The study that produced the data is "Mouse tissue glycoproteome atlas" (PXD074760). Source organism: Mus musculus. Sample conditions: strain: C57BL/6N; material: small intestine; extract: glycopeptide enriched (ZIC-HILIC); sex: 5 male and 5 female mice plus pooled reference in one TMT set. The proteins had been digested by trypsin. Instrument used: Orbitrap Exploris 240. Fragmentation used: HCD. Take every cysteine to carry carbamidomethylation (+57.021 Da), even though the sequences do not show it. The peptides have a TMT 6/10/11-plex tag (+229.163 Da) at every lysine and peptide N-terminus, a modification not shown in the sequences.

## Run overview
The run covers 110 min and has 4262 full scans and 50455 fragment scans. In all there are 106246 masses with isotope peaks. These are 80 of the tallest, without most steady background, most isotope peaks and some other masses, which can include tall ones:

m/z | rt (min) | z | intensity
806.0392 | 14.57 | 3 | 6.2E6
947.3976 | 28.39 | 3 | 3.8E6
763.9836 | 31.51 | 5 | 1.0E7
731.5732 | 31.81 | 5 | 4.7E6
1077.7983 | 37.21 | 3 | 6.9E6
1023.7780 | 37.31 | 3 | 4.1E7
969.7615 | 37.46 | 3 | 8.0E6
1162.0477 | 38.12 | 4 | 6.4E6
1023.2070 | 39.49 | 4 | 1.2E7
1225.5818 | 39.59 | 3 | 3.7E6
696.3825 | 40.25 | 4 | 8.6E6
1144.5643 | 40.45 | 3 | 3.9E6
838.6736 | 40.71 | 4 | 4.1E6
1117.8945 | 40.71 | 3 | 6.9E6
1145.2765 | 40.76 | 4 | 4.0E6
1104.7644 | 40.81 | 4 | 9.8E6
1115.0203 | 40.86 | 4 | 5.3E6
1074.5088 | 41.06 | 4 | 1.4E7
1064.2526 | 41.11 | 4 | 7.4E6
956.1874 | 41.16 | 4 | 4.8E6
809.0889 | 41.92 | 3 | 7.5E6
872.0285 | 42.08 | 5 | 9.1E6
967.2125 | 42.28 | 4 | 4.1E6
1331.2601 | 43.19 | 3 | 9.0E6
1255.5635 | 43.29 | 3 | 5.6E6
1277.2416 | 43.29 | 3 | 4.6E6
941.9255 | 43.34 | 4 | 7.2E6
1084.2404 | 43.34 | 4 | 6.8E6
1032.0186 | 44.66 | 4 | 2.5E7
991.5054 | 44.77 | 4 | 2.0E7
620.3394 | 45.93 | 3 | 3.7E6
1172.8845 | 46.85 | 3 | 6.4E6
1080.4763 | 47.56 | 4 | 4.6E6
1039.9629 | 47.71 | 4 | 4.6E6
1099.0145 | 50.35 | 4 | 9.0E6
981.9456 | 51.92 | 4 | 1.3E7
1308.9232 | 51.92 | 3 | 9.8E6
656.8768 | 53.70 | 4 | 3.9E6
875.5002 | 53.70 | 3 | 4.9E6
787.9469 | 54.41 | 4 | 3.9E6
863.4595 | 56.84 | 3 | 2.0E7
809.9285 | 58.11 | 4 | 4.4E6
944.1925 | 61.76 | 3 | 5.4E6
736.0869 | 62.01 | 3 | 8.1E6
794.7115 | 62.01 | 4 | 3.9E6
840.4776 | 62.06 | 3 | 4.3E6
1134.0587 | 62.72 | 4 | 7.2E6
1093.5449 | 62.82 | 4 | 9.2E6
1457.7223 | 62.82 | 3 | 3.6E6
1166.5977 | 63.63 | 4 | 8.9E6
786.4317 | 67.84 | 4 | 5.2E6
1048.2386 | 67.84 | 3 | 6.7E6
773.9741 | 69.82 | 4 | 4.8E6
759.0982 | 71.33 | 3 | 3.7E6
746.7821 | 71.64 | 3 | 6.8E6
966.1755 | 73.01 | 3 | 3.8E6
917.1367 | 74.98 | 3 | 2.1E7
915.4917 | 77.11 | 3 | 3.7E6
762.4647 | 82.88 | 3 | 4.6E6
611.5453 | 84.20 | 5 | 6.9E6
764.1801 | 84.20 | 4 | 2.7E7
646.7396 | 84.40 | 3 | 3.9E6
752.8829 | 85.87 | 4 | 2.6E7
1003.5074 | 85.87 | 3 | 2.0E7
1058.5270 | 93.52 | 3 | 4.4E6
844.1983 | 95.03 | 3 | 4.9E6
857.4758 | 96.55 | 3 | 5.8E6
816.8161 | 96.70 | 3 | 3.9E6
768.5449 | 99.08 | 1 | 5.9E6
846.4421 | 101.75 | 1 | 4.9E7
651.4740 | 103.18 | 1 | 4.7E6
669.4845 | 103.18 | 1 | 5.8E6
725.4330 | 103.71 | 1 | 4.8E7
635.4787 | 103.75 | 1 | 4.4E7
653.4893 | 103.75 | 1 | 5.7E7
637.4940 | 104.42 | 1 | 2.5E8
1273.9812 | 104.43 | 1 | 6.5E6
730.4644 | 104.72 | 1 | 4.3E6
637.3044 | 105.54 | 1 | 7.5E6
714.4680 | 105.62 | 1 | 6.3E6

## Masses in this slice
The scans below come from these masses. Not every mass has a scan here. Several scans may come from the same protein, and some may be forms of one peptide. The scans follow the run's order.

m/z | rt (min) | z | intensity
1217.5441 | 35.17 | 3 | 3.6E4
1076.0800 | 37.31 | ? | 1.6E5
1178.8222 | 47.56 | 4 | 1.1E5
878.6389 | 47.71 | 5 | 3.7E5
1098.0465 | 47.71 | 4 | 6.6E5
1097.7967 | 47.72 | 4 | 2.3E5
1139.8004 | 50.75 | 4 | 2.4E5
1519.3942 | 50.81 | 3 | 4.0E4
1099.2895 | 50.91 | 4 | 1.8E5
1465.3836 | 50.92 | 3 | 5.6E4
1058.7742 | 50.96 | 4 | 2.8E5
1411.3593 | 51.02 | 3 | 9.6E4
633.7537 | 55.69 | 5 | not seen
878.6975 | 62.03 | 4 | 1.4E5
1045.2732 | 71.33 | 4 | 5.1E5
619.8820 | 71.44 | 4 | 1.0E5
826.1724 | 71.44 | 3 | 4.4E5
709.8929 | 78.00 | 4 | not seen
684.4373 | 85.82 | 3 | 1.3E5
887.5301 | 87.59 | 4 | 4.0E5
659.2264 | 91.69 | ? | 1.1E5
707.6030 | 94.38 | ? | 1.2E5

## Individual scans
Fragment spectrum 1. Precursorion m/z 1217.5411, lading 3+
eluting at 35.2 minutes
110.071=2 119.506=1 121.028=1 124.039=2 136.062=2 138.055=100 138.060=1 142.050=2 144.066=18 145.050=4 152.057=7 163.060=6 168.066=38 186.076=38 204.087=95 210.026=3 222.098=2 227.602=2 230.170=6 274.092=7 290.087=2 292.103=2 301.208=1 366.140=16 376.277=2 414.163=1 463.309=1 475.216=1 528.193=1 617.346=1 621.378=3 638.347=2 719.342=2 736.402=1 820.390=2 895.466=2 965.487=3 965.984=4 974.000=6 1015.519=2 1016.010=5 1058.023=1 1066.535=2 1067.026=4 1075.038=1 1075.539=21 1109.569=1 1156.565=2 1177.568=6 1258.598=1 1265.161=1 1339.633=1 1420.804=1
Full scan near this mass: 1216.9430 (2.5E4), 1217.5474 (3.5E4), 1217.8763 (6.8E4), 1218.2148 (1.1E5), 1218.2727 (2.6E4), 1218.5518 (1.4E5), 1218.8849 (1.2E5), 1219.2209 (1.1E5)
Best hit: GTQTTNFTMDSASK with an N-glycan of about 1703 Da, composition not settled, taking the precursor as the M+1 isotope peak, probable, 90%
Annotated peaks:
m/z 376.277: y1
m/z 463.309: y2
m/z 621.378: y4
m/z 736.402: y5
m/z 617.346: b4
m/z 138.055: ox HexNAc fragment
m/z 144.066: ox HexNAc fragment
m/z 168.066: ox HexNAc-2H2O
m/z 186.076: ox HexNAc-H2O
m/z 204.087: ox HexNAc
m/z 366.140: ox HexHexNAc
m/z 528.193: ox Hex2HexNAc
m/z 974.000: Y0^2
m/z 1075.539: Y1^2
m/z 230.170: intact tag

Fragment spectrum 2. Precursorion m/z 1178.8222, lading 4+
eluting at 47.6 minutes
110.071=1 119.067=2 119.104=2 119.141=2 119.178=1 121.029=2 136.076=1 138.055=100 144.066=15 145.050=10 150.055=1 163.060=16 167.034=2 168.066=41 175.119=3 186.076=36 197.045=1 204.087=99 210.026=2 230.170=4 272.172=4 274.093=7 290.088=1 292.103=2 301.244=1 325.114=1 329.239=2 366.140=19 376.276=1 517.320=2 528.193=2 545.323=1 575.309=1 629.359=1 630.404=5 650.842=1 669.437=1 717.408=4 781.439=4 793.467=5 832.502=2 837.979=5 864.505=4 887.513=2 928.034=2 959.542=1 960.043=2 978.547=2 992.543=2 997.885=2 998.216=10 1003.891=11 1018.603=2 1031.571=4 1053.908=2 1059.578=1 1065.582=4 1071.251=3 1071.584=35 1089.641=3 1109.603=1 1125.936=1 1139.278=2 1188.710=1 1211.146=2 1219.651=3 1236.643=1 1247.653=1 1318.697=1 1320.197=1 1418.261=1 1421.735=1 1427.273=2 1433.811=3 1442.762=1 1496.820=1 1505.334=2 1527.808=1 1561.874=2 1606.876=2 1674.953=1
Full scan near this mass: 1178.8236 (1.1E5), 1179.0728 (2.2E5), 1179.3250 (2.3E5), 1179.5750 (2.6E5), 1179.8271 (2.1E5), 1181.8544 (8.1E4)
Best hit: VSTLYANNGSVLQGSTVASVYHKR plus an N-glycan near 1703 Da; its composition is open, probable, 90%
Annotated peaks:
m/z 175.119: y1
m/z 669.437: y3
m/z 832.502: y4
m/z 1018.603: y6
m/z 1089.641: y7
m/z 545.323: y7^2
m/z 1188.710: y8
m/z 1433.811: y11
m/z 717.408: y11^2
m/z 1561.874: y12
m/z 781.439: y12^2
m/z 1674.953: y13
m/z 837.979: y13^2
m/z 887.513: y14^2
m/z 959.542: y16^2
m/z 329.239: b1
m/z 517.320: b3
m/z 630.404: b4
m/z 793.467: b5
m/z 864.505: b6
m/z 978.547: b7
m/z 1236.643: b10
m/z 1318.697: b11-NH3
m/z 301.244: a1
m/z 138.055: ox HexNAc fragment
m/z 144.066: ox HexNAc fragment
m/z 168.066: ox HexNAc-2H2O
m/z 186.076: ox HexNAc-H2O
m/z 204.087: ox HexNAc
m/z 366.140: ox HexHexNAc
m/z 528.193: ox Hex2HexNAc
m/z 1003.891: Y0^3
m/z 1071.584: Y1^3
m/z 1139.278: Y2^3
m/z 1505.334: Y0^2
m/z 1606.876: Y1^2
m/z 110.071: imm H
m/z 136.076: imm Y
m/z 230.170: intact tag
m/z 960.043: y16^2 M+1

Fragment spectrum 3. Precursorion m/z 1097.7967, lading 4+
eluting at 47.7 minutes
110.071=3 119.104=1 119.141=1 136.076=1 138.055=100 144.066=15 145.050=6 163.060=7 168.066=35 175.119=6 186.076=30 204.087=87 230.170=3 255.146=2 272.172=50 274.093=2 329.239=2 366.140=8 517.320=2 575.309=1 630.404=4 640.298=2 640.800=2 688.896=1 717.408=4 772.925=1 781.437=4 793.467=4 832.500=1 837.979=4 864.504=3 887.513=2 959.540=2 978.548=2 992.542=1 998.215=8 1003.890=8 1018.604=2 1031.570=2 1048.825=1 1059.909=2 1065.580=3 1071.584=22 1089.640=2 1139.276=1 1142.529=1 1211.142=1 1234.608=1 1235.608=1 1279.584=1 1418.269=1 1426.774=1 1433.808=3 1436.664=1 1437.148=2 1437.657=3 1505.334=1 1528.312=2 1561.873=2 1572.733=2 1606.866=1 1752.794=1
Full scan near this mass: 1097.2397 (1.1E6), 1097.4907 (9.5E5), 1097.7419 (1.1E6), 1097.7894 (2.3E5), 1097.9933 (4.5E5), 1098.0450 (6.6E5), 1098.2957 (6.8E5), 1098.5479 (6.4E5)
Best hit: VSTLYANNGSVLQGSTVASVYHKR, glycosylated (about 1379 Da of glycan, composition uncertain), probable, 90%
Annotated peaks:
m/z 175.119: y1
m/z 832.500: y4
m/z 1018.604: y6
m/z 1089.640: y7
m/z 688.896: y10^2
m/z 1433.808: y11
m/z 717.408: y11^2
m/z 1561.873: y12
m/z 781.437: y12^2
m/z 837.979: y13^2
m/z 887.513: y14^2
m/z 959.540: y16^2
m/z 329.239: b1
m/z 517.320: b3
m/z 630.404: b4
m/z 793.467: b5
m/z 864.504: b6
m/z 978.548: b7
m/z 1418.269: b23^2
m/z 772.925: y12-NH3^2
m/z 138.055: ox HexNAc fragment
m/z 144.066: ox HexNAc fragment
m/z 168.066: ox HexNAc-2H2O
m/z 186.076: ox HexNAc-H2O
m/z 204.087: ox HexNAc
m/z 366.140: ox HexHexNAc
m/z 1003.890: Y0^3
m/z 1071.584: Y1^3
m/z 1139.276: Y2^3
m/z 1505.334: Y0^2
m/z 1606.866: Y1^2
m/z 110.071: imm H
m/z 136.076: imm Y
m/z 230.170: intact tag

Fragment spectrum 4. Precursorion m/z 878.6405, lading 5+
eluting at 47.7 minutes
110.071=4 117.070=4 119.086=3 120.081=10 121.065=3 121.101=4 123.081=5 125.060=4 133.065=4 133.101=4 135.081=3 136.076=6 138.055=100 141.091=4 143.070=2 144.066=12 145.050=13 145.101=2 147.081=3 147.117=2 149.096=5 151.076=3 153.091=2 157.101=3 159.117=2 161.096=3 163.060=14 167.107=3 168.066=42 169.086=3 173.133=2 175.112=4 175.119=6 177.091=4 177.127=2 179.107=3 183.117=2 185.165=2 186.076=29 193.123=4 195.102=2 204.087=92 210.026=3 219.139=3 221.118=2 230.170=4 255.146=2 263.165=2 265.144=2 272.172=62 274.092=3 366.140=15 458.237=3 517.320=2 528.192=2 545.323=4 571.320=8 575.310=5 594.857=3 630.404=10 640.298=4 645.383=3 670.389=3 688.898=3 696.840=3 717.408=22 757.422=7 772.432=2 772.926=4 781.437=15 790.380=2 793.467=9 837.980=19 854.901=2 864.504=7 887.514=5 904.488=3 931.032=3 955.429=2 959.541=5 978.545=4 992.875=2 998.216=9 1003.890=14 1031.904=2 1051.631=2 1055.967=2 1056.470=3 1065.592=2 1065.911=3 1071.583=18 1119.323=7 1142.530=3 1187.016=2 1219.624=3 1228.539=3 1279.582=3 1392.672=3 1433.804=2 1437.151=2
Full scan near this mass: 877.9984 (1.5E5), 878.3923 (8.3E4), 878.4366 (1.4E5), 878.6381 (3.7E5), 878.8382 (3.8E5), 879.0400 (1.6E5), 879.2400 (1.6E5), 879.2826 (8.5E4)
Best hit: VSTLYANNGSVLQGSTVASVYHKR carrying about 1379 Da of N-glycan of unsettled composition, taking the precursor as the M+1 isotope peak, probable, 90%
Annotated peaks:
m/z 175.119: y1
m/z 545.323: y7^2
m/z 594.857: y8^2
m/z 645.383: y9^2
m/z 688.898: y10^2
m/z 1433.804: y11
m/z 717.408: y11^2
m/z 781.437: y12^2
m/z 837.980: y13^2
m/z 887.514: y14^2
m/z 931.032: y15^2
m/z 959.541: y16^2
m/z 517.320: b3
m/z 630.404: b4
m/z 793.467: b5
m/z 864.504: b6
m/z 978.545: b7
m/z 772.432: y12-H2O^2
m/z 772.926: y12-NH3^2
m/z 1219.624: b10-NH3
m/z 138.055: ox HexNAc fragment
m/z 144.066: ox HexNAc fragment
m/z 168.066: ox HexNAc-2H2O
m/z 186.076: ox HexNAc-H2O
m/z 204.087: ox HexNAc
m/z 366.140: ox HexHexNAc
m/z 528.192: ox Hex2HexNAc
m/z 1003.890: Y0^3
m/z 1071.583: Y1^3
m/z 110.071: imm H
m/z 136.076: imm Y
m/z 230.170: intact tag

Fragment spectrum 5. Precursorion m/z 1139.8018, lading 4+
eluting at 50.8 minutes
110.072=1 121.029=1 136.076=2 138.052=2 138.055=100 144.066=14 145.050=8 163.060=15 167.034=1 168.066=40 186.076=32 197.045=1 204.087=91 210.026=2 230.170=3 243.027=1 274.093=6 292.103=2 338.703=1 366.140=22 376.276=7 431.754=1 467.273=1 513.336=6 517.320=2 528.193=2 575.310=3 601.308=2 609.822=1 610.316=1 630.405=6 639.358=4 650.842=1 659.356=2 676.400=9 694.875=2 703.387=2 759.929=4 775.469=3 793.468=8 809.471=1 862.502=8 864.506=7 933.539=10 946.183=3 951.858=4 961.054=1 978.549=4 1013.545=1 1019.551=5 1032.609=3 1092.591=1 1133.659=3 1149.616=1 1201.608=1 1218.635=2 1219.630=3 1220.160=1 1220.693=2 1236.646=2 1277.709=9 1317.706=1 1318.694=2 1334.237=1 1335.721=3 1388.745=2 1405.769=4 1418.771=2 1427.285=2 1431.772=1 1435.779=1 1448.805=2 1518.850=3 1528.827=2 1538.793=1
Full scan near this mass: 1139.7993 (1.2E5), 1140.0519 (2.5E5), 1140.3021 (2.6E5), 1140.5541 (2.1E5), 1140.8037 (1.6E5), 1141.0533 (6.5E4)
Best hit: VSTLYANNGSVLQGSTVASVYHK with an N-glycan of about 1703 Da, composition not settled, probable, 90%
Annotated peaks:
m/z 376.276: y1
m/z 513.336: y2
m/z 676.400: y3
m/z 338.703: y3^2
m/z 775.469: y4
m/z 862.502: y5
m/z 431.754: y5^2
m/z 933.539: y6
m/z 467.273: y6^2
m/z 1032.609: y7
m/z 1133.659: y8
m/z 1220.693: y9
m/z 1277.709: y10
m/z 639.358: y10^2
m/z 1405.769: y11
m/z 703.387: y11^2
m/z 1518.850: y12
m/z 759.929: y12^2
m/z 809.471: y13^2
m/z 517.320: b3
m/z 630.405: b4
m/z 793.468: b5
m/z 864.506: b6
m/z 978.549: b7
m/z 1092.591: b8
m/z 1149.616: b9
m/z 1236.646: b10
m/z 1335.721: b11
m/z 1448.805: b12
m/z 1388.745: y11-NH3
m/z 694.875: y11-NH3^2
m/z 1218.635: b10-H2O
m/z 1317.706: b11-H2O
m/z 1318.694: b11-NH3
m/z 1431.772: b12-NH3
m/z 138.055: ox HexNAc fragment
m/z 144.066: ox HexNAc fragment
m/z 168.066: ox HexNAc-2H2O
m/z 186.076: ox HexNAc-H2O
m/z 204.087: ox HexNAc
m/z 366.140: ox HexHexNAc
m/z 528.193: ox Hex2HexNAc
m/z 951.858: Y0^3
m/z 1019.551: Y1^3
m/z 1427.285: Y0^2
m/z 1528.827: Y1^2
m/z 110.072: imm H
m/z 136.076: imm Y
m/z 230.170: intact tag

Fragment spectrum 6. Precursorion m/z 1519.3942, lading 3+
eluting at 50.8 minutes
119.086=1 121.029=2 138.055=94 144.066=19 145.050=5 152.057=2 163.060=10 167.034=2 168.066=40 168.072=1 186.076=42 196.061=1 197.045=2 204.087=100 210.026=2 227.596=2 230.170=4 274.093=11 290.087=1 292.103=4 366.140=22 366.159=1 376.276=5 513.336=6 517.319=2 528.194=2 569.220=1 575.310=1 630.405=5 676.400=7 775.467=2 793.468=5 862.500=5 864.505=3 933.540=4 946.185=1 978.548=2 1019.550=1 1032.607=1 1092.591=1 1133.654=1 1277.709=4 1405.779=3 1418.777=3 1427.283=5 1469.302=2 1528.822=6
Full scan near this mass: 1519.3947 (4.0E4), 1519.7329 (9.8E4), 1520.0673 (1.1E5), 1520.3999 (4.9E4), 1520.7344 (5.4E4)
Best hit: VSTLYANNGSVLQGSTVASVYHK with an N-glycan of about 1703 Da, composition not settled, probable, 90%
Annotated peaks:
m/z 376.276: y1
m/z 513.336: y2
m/z 676.400: y3
m/z 775.467: y4
m/z 862.500: y5
m/z 933.540: y6
m/z 1032.607: y7
m/z 1133.654: y8
m/z 1277.709: y10
m/z 1405.779: y11
m/z 517.319: b3
m/z 630.405: b4
m/z 793.468: b5
m/z 864.505: b6
m/z 978.548: b7
m/z 1092.591: b8
m/z 138.055: ox HexNAc fragment
m/z 144.066: ox HexNAc fragment
m/z 168.066: ox HexNAc-2H2O
m/z 186.076: ox HexNAc-H2O
m/z 204.087: ox HexNAc
m/z 366.140: ox HexHexNAc
m/z 528.194: ox Hex2HexNAc
m/z 1019.550: Y1^3
m/z 1427.283: Y0^2
m/z 1528.822: Y1^2
m/z 230.170: intact tag

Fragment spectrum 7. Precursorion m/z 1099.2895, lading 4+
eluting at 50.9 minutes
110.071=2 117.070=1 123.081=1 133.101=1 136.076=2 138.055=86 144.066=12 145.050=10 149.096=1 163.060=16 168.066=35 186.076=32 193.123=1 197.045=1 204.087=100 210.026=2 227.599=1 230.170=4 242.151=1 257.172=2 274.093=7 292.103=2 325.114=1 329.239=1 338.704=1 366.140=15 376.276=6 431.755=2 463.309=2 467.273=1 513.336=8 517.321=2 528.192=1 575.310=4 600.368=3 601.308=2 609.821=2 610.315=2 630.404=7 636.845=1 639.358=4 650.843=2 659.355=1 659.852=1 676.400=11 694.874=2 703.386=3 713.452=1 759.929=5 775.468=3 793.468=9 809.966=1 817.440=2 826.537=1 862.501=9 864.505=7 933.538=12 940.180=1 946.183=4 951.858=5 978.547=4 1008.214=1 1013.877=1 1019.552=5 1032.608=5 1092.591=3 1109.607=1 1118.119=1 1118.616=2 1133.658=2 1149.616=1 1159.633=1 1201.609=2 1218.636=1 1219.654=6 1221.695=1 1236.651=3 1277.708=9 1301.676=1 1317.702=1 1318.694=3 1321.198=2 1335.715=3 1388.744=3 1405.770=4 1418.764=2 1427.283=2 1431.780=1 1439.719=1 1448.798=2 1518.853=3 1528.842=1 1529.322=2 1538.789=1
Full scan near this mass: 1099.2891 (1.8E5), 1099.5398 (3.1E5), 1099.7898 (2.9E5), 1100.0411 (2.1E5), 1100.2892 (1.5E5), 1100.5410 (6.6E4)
Best hit: VSTLYANNGSVLQGSTVASVYHK with an N-glycan of about 1541 Da, composition not settled, probable, 90%
Annotated peaks:
m/z 376.276: y1
m/z 513.336: y2
m/z 257.172: y2^2
m/z 676.400: y3
m/z 338.704: y3^2
m/z 775.468: y4
m/z 862.501: y5
m/z 431.755: y5^2
m/z 933.538: y6
m/z 467.273: y6^2
m/z 1032.608: y7
m/z 1133.658: y8
m/z 1277.708: y10
m/z 639.358: y10^2
m/z 1405.770: y11
m/z 703.386: y11^2
m/z 1518.853: y12
m/z 759.929: y12^2
m/z 1219.654: y21^2
m/z 329.239: b1
m/z 517.321: b3
m/z 630.404: b4
m/z 793.468: b5
m/z 864.505: b6
m/z 978.547: b7
m/z 1092.591: b8
m/z 1149.616: b9
m/z 1236.651: b10
m/z 1335.715: b11
m/z 1448.798: b12
m/z 1388.744: y11-NH3
m/z 694.874: y11-NH3^2
m/z 1218.636: b10-H2O
m/z 1317.702: b11-H2O
m/z 1318.694: b11-NH3
m/z 1431.780: b12-NH3
m/z 138.055: ox HexNAc fragment
m/z 144.066: ox HexNAc fragment
m/z 168.066: ox HexNAc-2H2O
m/z 186.076: ox HexNAc-H2O
m/z 204.087: ox HexNAc
m/z 366.140: ox HexHexNAc
m/z 528.192: ox Hex2HexNAc
m/z 951.858: Y0^3
m/z 1019.552: Y1^3
m/z 1427.283: Y0^2
m/z 242.151: int LQ
m/z 110.071: imm H
m/z 136.076: imm Y
m/z 230.170: intact tag

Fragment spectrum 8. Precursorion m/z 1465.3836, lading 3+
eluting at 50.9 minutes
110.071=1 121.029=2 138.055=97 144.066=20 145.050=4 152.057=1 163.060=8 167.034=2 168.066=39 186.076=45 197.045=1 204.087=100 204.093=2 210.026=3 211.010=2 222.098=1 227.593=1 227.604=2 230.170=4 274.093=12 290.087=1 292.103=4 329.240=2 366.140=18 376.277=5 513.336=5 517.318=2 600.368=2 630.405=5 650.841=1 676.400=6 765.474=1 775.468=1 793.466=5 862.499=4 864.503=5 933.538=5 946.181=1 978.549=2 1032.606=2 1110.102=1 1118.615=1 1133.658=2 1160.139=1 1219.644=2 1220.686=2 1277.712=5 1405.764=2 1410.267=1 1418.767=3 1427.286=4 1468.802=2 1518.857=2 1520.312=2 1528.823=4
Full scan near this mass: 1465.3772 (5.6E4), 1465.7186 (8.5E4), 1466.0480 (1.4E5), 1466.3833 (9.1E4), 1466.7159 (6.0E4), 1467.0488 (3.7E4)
Best hit: VSTLYANNGSVLQGSTVASVYHK with an N-glycan of about 1541 Da, composition not settled, probable, 90%
Annotated peaks:
m/z 376.277: y1
m/z 513.336: y2
m/z 676.400: y3
m/z 775.468: y4
m/z 862.499: y5
m/z 933.538: y6
m/z 1032.606: y7
m/z 1133.658: y8
m/z 1220.686: y9
m/z 1277.712: y10
m/z 1405.764: y11
m/z 1518.857: y12
m/z 1219.644: y21^2
m/z 329.240: b1
m/z 517.318: b3
m/z 630.405: b4
m/z 793.466: b5
m/z 864.503: b6
m/z 978.549: b7
m/z 765.474: a5
m/z 138.055: ox HexNAc fragment
m/z 144.066: ox HexNAc fragment
m/z 168.066: ox HexNAc-2H2O
m/z 186.076: ox HexNAc-H2O
m/z 204.087: ox HexNAc
m/z 366.140: ox HexHexNAc
m/z 1427.286: Y0^2
m/z 1528.823: Y1^2
m/z 110.071: imm H
m/z 230.170: intact tag

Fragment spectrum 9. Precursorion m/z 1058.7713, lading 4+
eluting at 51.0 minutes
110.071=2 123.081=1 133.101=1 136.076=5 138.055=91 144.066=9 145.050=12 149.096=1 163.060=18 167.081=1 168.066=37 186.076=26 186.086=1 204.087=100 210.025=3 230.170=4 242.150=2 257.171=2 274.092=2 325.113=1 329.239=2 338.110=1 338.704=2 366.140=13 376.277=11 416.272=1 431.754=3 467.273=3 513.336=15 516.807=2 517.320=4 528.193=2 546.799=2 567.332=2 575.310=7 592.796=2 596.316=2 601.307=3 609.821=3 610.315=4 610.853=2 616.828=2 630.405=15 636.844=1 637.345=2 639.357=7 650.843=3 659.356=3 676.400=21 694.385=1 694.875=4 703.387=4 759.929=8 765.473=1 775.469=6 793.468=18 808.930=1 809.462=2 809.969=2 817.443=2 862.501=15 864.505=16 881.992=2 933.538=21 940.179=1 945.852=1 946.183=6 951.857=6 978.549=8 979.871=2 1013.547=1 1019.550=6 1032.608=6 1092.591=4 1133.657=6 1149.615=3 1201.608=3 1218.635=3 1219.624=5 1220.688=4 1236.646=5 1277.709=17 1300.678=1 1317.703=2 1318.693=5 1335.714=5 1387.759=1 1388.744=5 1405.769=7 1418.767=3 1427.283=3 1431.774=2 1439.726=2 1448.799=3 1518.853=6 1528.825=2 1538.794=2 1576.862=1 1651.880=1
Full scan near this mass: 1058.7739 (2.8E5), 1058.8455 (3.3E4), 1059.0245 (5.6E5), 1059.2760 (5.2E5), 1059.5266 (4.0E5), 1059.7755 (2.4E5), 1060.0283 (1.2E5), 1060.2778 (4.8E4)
Best hit: VSTLYANNGSVLQGSTVASVYHK, glycosylated (about 1379 Da of glycan, composition uncertain), probable, 90%
Annotated peaks:
m/z 376.277: y1
m/z 513.336: y2
m/z 257.171: y2^2
m/z 676.400: y3
m/z 338.704: y3^2
m/z 775.469: y4
m/z 862.501: y5
m/z 431.754: y5^2
m/z 933.538: y6
m/z 467.273: y6^2
m/z 1032.608: y7
m/z 516.807: y7^2
m/z 1133.657: y8
m/z 567.332: y8^2
m/z 1220.688: y9
m/z 610.853: y9^2
m/z 1277.709: y10
m/z 639.357: y10^2
m/z 1405.769: y11
m/z 703.387: y11^2
m/z 1518.853: y12
m/z 759.929: y12^2
m/z 809.462: y13^2
m/z 329.239: b1
m/z 416.272: b2
m/z 517.320: b3
m/z 630.405: b4
m/z 793.468: b5
m/z 864.505: b6
m/z 978.549: b7
m/z 1092.591: b8
m/z 1149.615: b9
m/z 1236.646: b10
m/z 1335.714: b11
m/z 1448.799: b12
m/z 1576.862: b13
m/z 1387.759: y11-H2O
m/z 1388.744: y11-NH3
m/z 694.385: y11-H2O^2
m/z 694.875: y11-NH3^2
m/z 1218.635: b10-H2O
m/z 1317.703: b11-H2O
m/z 1318.693: b11-NH3
m/z 1431.774: b12-NH3
m/z 765.473: a5
m/z 138.055: ox HexNAc fragment
m/z 144.066: ox HexNAc fragment
m/z 168.066: ox HexNAc-2H2O
m/z 186.076: ox HexNAc-H2O
m/z 204.087: ox HexNAc
m/z 366.140: ox HexHexNAc
m/z 528.193: ox Hex2HexNAc
m/z 951.857: Y0^3
m/z 1019.550: Y1^3
m/z 1427.283: Y0^2
m/z 1528.825: Y1^2
m/z 186.086: int AN
m/z 242.150: int LQ
m/z 110.071: imm H
m/z 136.076: imm Y
m/z 230.170: intact tag
m/z 809.969: y13^2 M+1

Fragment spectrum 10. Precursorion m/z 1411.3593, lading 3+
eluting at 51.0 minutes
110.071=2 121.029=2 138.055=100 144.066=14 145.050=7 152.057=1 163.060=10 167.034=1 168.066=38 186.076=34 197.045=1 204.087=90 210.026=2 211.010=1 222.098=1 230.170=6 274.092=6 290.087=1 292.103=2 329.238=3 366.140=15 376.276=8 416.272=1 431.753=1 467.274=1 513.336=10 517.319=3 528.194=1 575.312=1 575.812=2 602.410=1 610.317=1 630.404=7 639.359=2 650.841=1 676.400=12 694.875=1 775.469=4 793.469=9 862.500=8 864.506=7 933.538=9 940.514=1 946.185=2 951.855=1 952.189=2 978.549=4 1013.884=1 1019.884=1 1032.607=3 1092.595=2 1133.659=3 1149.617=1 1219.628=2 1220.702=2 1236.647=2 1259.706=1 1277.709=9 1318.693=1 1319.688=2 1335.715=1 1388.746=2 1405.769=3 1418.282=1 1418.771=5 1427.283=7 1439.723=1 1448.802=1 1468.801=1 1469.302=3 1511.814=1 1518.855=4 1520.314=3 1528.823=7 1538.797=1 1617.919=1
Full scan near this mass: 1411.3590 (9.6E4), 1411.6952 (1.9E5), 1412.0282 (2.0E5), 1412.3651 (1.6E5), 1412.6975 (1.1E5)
Best hit: VSTLYANNGSVLQGSTVASVYHK carrying about 1379 Da of N-glycan of unsettled composition, probable, 90%
Annotated peaks:
m/z 376.276: y1
m/z 513.336: y2
m/z 676.400: y3
m/z 775.469: y4
m/z 862.500: y5
m/z 431.753: y5^2
m/z 933.538: y6
m/z 467.274: y6^2
m/z 1032.607: y7
m/z 1133.659: y8
m/z 1277.709: y10
m/z 639.359: y10^2
m/z 1405.769: y11
m/z 1518.855: y12
m/z 1617.919: y13
m/z 329.238: b1
m/z 416.272: b2
m/z 517.319: b3
m/z 630.404: b4
m/z 793.469: b5
m/z 864.506: b6
m/z 978.549: b7
m/z 1092.595: b8
m/z 1149.617: b9
m/z 1236.647: b10
m/z 1335.715: b11
m/z 1448.802: b12
m/z 1259.706: y10-H2O
m/z 1388.746: y11-NH3
m/z 694.875: y11-NH3^2
m/z 1318.693: b11-NH3
m/z 602.410: a4
m/z 138.055: ox HexNAc fragment
m/z 144.066: ox HexNAc fragment
m/z 168.066: ox HexNAc-2H2O
m/z 186.076: ox HexNAc-H2O
m/z 204.087: ox HexNAc
m/z 366.140: ox HexHexNAc
m/z 528.194: ox Hex2HexNAc
m/z 951.855: Y0^3
m/z 1427.283: Y0^2
m/z 1528.823: Y1^2
m/z 110.071: imm H
m/z 230.170: intact tag
m/z 952.189: Y0^3 M+1
m/z 1319.688: b11-NH3 M+1

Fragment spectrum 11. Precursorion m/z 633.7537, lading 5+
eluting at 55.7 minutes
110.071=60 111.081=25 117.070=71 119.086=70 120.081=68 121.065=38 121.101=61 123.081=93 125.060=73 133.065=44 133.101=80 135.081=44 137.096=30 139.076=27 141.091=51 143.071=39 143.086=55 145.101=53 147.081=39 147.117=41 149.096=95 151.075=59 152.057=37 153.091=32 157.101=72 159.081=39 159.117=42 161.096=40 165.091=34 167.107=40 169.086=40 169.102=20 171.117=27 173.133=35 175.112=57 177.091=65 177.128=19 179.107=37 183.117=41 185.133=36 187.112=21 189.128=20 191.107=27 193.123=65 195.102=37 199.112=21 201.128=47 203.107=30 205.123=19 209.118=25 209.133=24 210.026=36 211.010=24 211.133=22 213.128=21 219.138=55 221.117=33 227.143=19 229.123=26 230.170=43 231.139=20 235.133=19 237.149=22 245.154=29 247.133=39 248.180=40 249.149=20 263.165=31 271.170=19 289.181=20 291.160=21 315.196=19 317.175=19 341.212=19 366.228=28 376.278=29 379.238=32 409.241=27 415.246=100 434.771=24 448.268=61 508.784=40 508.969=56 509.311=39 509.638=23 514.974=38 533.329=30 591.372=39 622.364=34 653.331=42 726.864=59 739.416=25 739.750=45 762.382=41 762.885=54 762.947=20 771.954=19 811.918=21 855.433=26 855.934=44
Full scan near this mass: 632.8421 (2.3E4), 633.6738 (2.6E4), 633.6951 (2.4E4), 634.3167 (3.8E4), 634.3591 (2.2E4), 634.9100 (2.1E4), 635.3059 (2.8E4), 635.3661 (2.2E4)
Best hit: FVGHTKDVLSVAFSSDNRQIVSGSR, probable, 90%
Annotated peaks:
m/z 508.784: y9^2
m/z 653.331: y12^2
m/z 726.864: y13^2
m/z 762.382: y14^2
m/z 811.918: y15^2
m/z 855.433: y16^2
m/z 533.329: b3
m/z 622.364: b7^2
m/z 415.246: b7^3
m/z 448.268: b8^3
m/z 771.954: b10^2
m/z 514.974: b10^3
m/z 762.947: b10-H2O^2
m/z 110.071: imm H
m/z 120.081: imm F
m/z 230.170: intact tag
m/z 762.885: y14^2 M+1
m/z 855.934: y16^2 M+1

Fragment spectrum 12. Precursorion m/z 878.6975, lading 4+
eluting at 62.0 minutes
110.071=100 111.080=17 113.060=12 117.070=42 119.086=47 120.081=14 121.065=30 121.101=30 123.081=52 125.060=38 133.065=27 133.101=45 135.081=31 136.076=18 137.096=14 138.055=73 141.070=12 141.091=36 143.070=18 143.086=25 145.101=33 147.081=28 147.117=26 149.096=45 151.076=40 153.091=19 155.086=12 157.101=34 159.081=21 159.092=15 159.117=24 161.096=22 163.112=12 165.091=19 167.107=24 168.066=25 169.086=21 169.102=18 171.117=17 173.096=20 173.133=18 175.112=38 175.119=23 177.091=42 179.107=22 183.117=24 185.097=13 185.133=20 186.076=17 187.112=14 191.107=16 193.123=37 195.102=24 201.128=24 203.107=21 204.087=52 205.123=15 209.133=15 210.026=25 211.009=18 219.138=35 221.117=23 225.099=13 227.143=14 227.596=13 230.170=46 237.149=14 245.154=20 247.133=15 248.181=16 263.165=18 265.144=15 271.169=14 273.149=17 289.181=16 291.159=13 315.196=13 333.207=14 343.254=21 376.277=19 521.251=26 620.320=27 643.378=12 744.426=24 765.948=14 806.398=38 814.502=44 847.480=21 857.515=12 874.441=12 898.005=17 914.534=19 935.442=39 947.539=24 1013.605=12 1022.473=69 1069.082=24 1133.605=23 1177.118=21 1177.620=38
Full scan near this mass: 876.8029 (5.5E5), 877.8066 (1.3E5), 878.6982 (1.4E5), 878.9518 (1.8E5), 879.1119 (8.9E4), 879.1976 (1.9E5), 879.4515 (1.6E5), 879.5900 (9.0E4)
Best hit: LWNTLGVCKYTVQDESHSEWVSCVR, secure, 99%
Annotated peaks:
m/z 175.119: y1
m/z 521.251: y4
m/z 620.320: y5
m/z 806.398: y6
m/z 935.442: y7
m/z 1022.473: y8
m/z 343.254: b1
m/z 643.378: b3
m/z 744.426: b4
m/z 857.515: b5
m/z 914.534: b6
m/z 1013.605: b7
m/z 765.948: b9^2
m/z 847.480: b10^2
m/z 898.005: b11^2
m/z 947.539: b12^2
m/z 1069.082: b14^2
m/z 1133.605: b15^2
m/z 1177.118: b16^2
m/z 874.441: precursor-NH3^4
m/z 110.071: imm H
m/z 136.076: imm Y
m/z 159.092: imm W
m/z 230.170: intact tag
m/z 1177.620: b16^2 M+1

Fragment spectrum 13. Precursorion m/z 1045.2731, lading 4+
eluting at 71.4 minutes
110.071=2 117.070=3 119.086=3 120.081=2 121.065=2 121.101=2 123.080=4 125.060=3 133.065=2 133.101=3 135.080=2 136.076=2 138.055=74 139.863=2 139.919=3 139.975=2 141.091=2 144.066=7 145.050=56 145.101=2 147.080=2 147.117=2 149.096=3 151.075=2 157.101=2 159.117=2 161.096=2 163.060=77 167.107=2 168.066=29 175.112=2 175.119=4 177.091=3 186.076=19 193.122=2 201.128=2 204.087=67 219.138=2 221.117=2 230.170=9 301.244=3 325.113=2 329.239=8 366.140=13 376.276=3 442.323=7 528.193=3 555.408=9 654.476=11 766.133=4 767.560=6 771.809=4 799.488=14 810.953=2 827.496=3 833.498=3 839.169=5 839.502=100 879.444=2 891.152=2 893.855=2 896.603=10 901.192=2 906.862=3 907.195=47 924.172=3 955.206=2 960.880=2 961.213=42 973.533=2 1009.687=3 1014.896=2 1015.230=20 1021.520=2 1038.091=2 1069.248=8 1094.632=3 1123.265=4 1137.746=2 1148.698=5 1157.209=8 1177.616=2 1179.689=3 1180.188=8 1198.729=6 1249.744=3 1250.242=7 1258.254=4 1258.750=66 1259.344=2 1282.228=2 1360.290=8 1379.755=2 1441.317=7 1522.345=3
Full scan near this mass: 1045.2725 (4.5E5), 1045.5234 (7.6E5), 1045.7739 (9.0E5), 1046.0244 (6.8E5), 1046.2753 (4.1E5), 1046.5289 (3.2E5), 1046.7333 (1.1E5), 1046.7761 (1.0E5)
Best hit: VLLVLELQGLQKN(HexNAc2Hex9)MTR, probable, 90%
Annotated peaks:
m/z 175.119: y1
m/z 329.239: b1
m/z 442.323: b2
m/z 555.408: b3
m/z 654.476: b4
m/z 767.560: b5
m/z 896.603: b6
m/z 1009.687: b7
m/z 1137.746: b8
m/z 301.244: a1
m/z 138.055: ox HexNAc fragment
m/z 144.066: ox HexNAc fragment
m/z 168.066: ox HexNAc-2H2O
m/z 186.076: ox HexNAc-H2O
m/z 204.087: ox HexNAc
m/z 366.140: ox HexHexNAc
m/z 528.193: ox Hex2HexNAc
m/z 771.809: Y0^3
m/z 839.502: Y1^3
m/z 907.195: Y2^3
m/z 961.213: Y3^3
m/z 1015.230: Y4^3
m/z 1069.248: Y5^3
m/z 1157.209: Y0^2
m/z 1258.750: Y1^2
m/z 1360.290: Y2^2
m/z 1441.317: Y3^2
m/z 1522.345: Y4^2
m/z 230.170: intact tag

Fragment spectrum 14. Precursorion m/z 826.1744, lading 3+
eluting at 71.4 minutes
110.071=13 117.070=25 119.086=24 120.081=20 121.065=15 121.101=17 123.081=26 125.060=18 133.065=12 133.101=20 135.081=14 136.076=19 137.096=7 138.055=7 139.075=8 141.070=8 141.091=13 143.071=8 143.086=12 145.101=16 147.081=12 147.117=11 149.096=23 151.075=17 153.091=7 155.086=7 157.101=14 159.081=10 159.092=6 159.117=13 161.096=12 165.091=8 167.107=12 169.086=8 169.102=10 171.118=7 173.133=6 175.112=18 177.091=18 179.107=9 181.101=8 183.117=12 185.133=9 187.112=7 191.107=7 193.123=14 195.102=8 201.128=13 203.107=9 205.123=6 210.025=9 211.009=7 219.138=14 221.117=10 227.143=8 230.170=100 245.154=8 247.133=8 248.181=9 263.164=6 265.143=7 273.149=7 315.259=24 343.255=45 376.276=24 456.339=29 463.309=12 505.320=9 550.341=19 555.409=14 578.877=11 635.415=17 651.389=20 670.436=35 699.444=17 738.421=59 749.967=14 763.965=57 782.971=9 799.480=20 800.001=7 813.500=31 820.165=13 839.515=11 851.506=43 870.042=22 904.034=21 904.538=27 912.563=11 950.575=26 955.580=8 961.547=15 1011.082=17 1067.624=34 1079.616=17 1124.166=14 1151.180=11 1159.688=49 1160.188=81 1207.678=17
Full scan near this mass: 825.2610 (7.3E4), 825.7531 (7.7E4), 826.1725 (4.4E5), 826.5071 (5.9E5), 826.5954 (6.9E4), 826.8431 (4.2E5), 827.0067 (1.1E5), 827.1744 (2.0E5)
Best hit: IIVDELKQEVISTSSK, secure, 99%
Annotated peaks:
m/z 376.276: y1
m/z 463.309: y2
m/z 550.341: y3
m/z 651.389: y4
m/z 738.421: y5
m/z 851.506: y6
m/z 950.575: y7
m/z 1079.616: y8
m/z 1207.678: y9
m/z 782.971: y10^2
m/z 839.515: y11^2
m/z 904.034: y12^2
m/z 961.547: y13^2
m/z 1011.082: y14^2
m/z 1067.624: y15^2
m/z 343.255: b1
m/z 456.339: b2
m/z 555.409: b3
m/z 670.436: b4
m/z 799.480: b5
m/z 912.563: b6
m/z 635.415: b7^2
m/z 699.444: b8^2
m/z 763.965: b9^2
m/z 813.500: b10^2
m/z 870.042: b11^2
m/z 315.259: a1
m/z 820.165: precursor-H2O^3
m/z 230.170: intact tag
m/z 904.538: y12^2 M+1

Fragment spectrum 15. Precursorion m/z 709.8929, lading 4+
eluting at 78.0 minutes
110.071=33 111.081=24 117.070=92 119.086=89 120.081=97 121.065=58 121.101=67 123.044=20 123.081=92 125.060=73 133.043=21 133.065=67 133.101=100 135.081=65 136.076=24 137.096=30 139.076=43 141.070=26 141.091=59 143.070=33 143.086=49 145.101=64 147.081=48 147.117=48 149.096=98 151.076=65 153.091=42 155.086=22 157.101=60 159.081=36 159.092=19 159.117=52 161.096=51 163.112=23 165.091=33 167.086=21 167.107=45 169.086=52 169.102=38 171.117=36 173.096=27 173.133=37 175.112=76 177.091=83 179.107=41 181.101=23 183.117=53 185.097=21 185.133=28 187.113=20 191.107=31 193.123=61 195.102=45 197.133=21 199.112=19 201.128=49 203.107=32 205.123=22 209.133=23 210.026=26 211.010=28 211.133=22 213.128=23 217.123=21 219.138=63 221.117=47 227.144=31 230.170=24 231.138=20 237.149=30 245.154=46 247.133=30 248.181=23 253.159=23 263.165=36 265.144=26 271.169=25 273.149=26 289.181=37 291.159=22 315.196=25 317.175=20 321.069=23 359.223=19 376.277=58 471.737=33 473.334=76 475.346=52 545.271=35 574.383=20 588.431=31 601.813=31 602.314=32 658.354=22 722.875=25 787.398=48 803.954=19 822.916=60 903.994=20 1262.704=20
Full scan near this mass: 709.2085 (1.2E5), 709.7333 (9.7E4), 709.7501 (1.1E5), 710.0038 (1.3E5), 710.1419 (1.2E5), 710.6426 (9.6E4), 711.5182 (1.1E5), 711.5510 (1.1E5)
Best hit: EFNGQHFILEEAITGDFALVK, probable, 90%
Annotated peaks:
m/z 376.277: y1
m/z 475.346: y2
m/z 588.431: y3
m/z 471.737: b6^2
m/z 545.271: b7^2
m/z 601.813: b8^2
m/z 658.354: b9^2
m/z 722.875: b10^2
m/z 787.398: b11^2
m/z 822.916: b12^2
m/z 602.314: b3-H2O
m/z 110.071: imm H
m/z 120.081: imm F
m/z 230.170: intact tag

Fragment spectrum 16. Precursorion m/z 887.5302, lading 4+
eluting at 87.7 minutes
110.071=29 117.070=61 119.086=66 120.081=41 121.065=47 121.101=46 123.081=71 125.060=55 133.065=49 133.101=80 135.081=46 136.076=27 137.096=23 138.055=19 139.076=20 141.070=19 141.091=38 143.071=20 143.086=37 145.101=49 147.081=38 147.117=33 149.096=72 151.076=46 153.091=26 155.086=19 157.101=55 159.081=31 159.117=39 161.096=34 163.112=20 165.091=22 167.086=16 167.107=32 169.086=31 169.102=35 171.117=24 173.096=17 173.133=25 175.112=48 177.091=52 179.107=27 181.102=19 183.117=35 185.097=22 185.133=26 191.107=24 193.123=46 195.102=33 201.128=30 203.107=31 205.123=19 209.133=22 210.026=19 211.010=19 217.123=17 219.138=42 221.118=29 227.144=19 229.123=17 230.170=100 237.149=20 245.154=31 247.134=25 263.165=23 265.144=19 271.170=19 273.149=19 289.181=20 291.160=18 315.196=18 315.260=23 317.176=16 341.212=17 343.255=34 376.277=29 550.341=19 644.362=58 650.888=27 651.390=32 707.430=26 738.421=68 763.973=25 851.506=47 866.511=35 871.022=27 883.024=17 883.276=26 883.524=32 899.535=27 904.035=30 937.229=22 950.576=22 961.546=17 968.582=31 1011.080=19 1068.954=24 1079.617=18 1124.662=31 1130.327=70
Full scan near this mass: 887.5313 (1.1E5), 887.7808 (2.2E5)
Compared with scan 14, this peptide measures about 1070.59 Da heavier. The peaks in common include that scan's y4, y5, y6, y7, y8, y12^2, y13^2 and y14^2.
Best hit: IWDLEGKIIVDELKQEVISTSSK, secure, 99%
Annotated peaks:
m/z 376.277: y1
m/z 550.341: y3
m/z 651.390: y4
m/z 738.421: y5
m/z 851.506: y6
m/z 950.576: y7
m/z 1079.617: y8
m/z 904.035: y12^2
m/z 961.546: y13^2
m/z 1011.080: y14^2
m/z 968.582: y20^3
m/z 1068.954: y22^3
m/z 343.255: b1
m/z 644.362: b3
m/z 650.888: b7^2
m/z 707.430: b8^2
m/z 763.973: b9^2
m/z 871.022: b11^2
m/z 866.511: b16^3
m/z 899.535: b17^3
m/z 937.229: b18^3
m/z 315.260: a1
m/z 883.024: precursor-H2O^4
m/z 883.276: precursor-NH3^4
m/z 230.170: intact tag
m/z 883.524: precursor-NH3^4 M+1

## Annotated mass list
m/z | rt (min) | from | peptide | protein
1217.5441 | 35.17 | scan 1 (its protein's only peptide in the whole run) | GTQTTNFTMDSASK, glycosylated (about 1703 Da of glycan, composition uncertain), taking the precursor as the M+1 isotope peak | Clca4a (rests on one peptide)
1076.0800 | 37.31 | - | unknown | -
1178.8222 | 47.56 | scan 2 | VSTLYANNGSVLQGSTVASVYHKR carrying about 1703 Da of N-glycan of unsettled composition | Pon3
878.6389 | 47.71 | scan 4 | VSTLYANNGSVLQGSTVASVYHKR plus an N-glycan near 1379 Da; its composition is open, taking the precursor as the M+1 isotope peak | Pon3
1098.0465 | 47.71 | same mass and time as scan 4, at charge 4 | VSTLYANNGSVLQGSTVASVYHKR plus an N-glycan near 1379 Da; its composition is open, taking the precursor as the M+1 isotope peak | Pon3
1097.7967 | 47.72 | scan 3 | VSTLYANNGSVLQGSTVASVYHKR with an N-glycan of about 1379 Da, composition not settled | Pon3
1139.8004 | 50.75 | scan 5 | VSTLYANNGSVLQGSTVASVYHK, glycosylated (about 1703 Da of glycan, composition uncertain) | Pon3
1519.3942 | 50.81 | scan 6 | VSTLYANNGSVLQGSTVASVYHK with an N-glycan of about 1703 Da, composition not settled | Pon3
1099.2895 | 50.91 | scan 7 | VSTLYANNGSVLQGSTVASVYHK plus an N-glycan near 1541 Da; its composition is open | Pon3
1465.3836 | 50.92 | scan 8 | VSTLYANNGSVLQGSTVASVYHK, glycosylated (about 1541 Da of glycan, composition uncertain) | Pon3
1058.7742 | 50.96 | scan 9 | VSTLYANNGSVLQGSTVASVYHK, glycosylated (about 1379 Da of glycan, composition uncertain) | Pon3
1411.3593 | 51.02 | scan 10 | VSTLYANNGSVLQGSTVASVYHK carrying about 1379 Da of N-glycan of unsettled composition | Pon3
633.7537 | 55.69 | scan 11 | FVGHTKDVLSVAFSSDNRQIVSGSR | Rack1
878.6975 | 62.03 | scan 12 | LWNTLGVCKYTVQDESHSEWVSCVR | Rack1
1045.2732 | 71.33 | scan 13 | VLLVLELQGLQKN(HexNAc2Hex9)MTR | Ganab
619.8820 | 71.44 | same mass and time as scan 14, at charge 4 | IIVDELKQEVISTSSK | Rack1
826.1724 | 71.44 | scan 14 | IIVDELKQEVISTSSK | Rack1
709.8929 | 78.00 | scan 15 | EFNGQHFILEEAITGDFALVK | Oxct1
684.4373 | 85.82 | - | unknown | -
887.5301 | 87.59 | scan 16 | IWDLEGKIIVDELKQEVISTSSK | Rack1
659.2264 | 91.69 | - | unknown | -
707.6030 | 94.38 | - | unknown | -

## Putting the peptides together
- Scans 2, 3, 4, 5, 6, 7, 8, 9 and 10: 2 peptides of Serum paraoxonase/lactonase 3 (Pon3, Q62087). These scans cover residues 316-339 of its 354 residues.
- Scans 11, 12, 14 and 16: 4 peptides of Small ribosomal subunit protein RACK1 (Rack1, P68040). These scans cover residues 101-125, 131-155 and 258-280 of its 317 residues.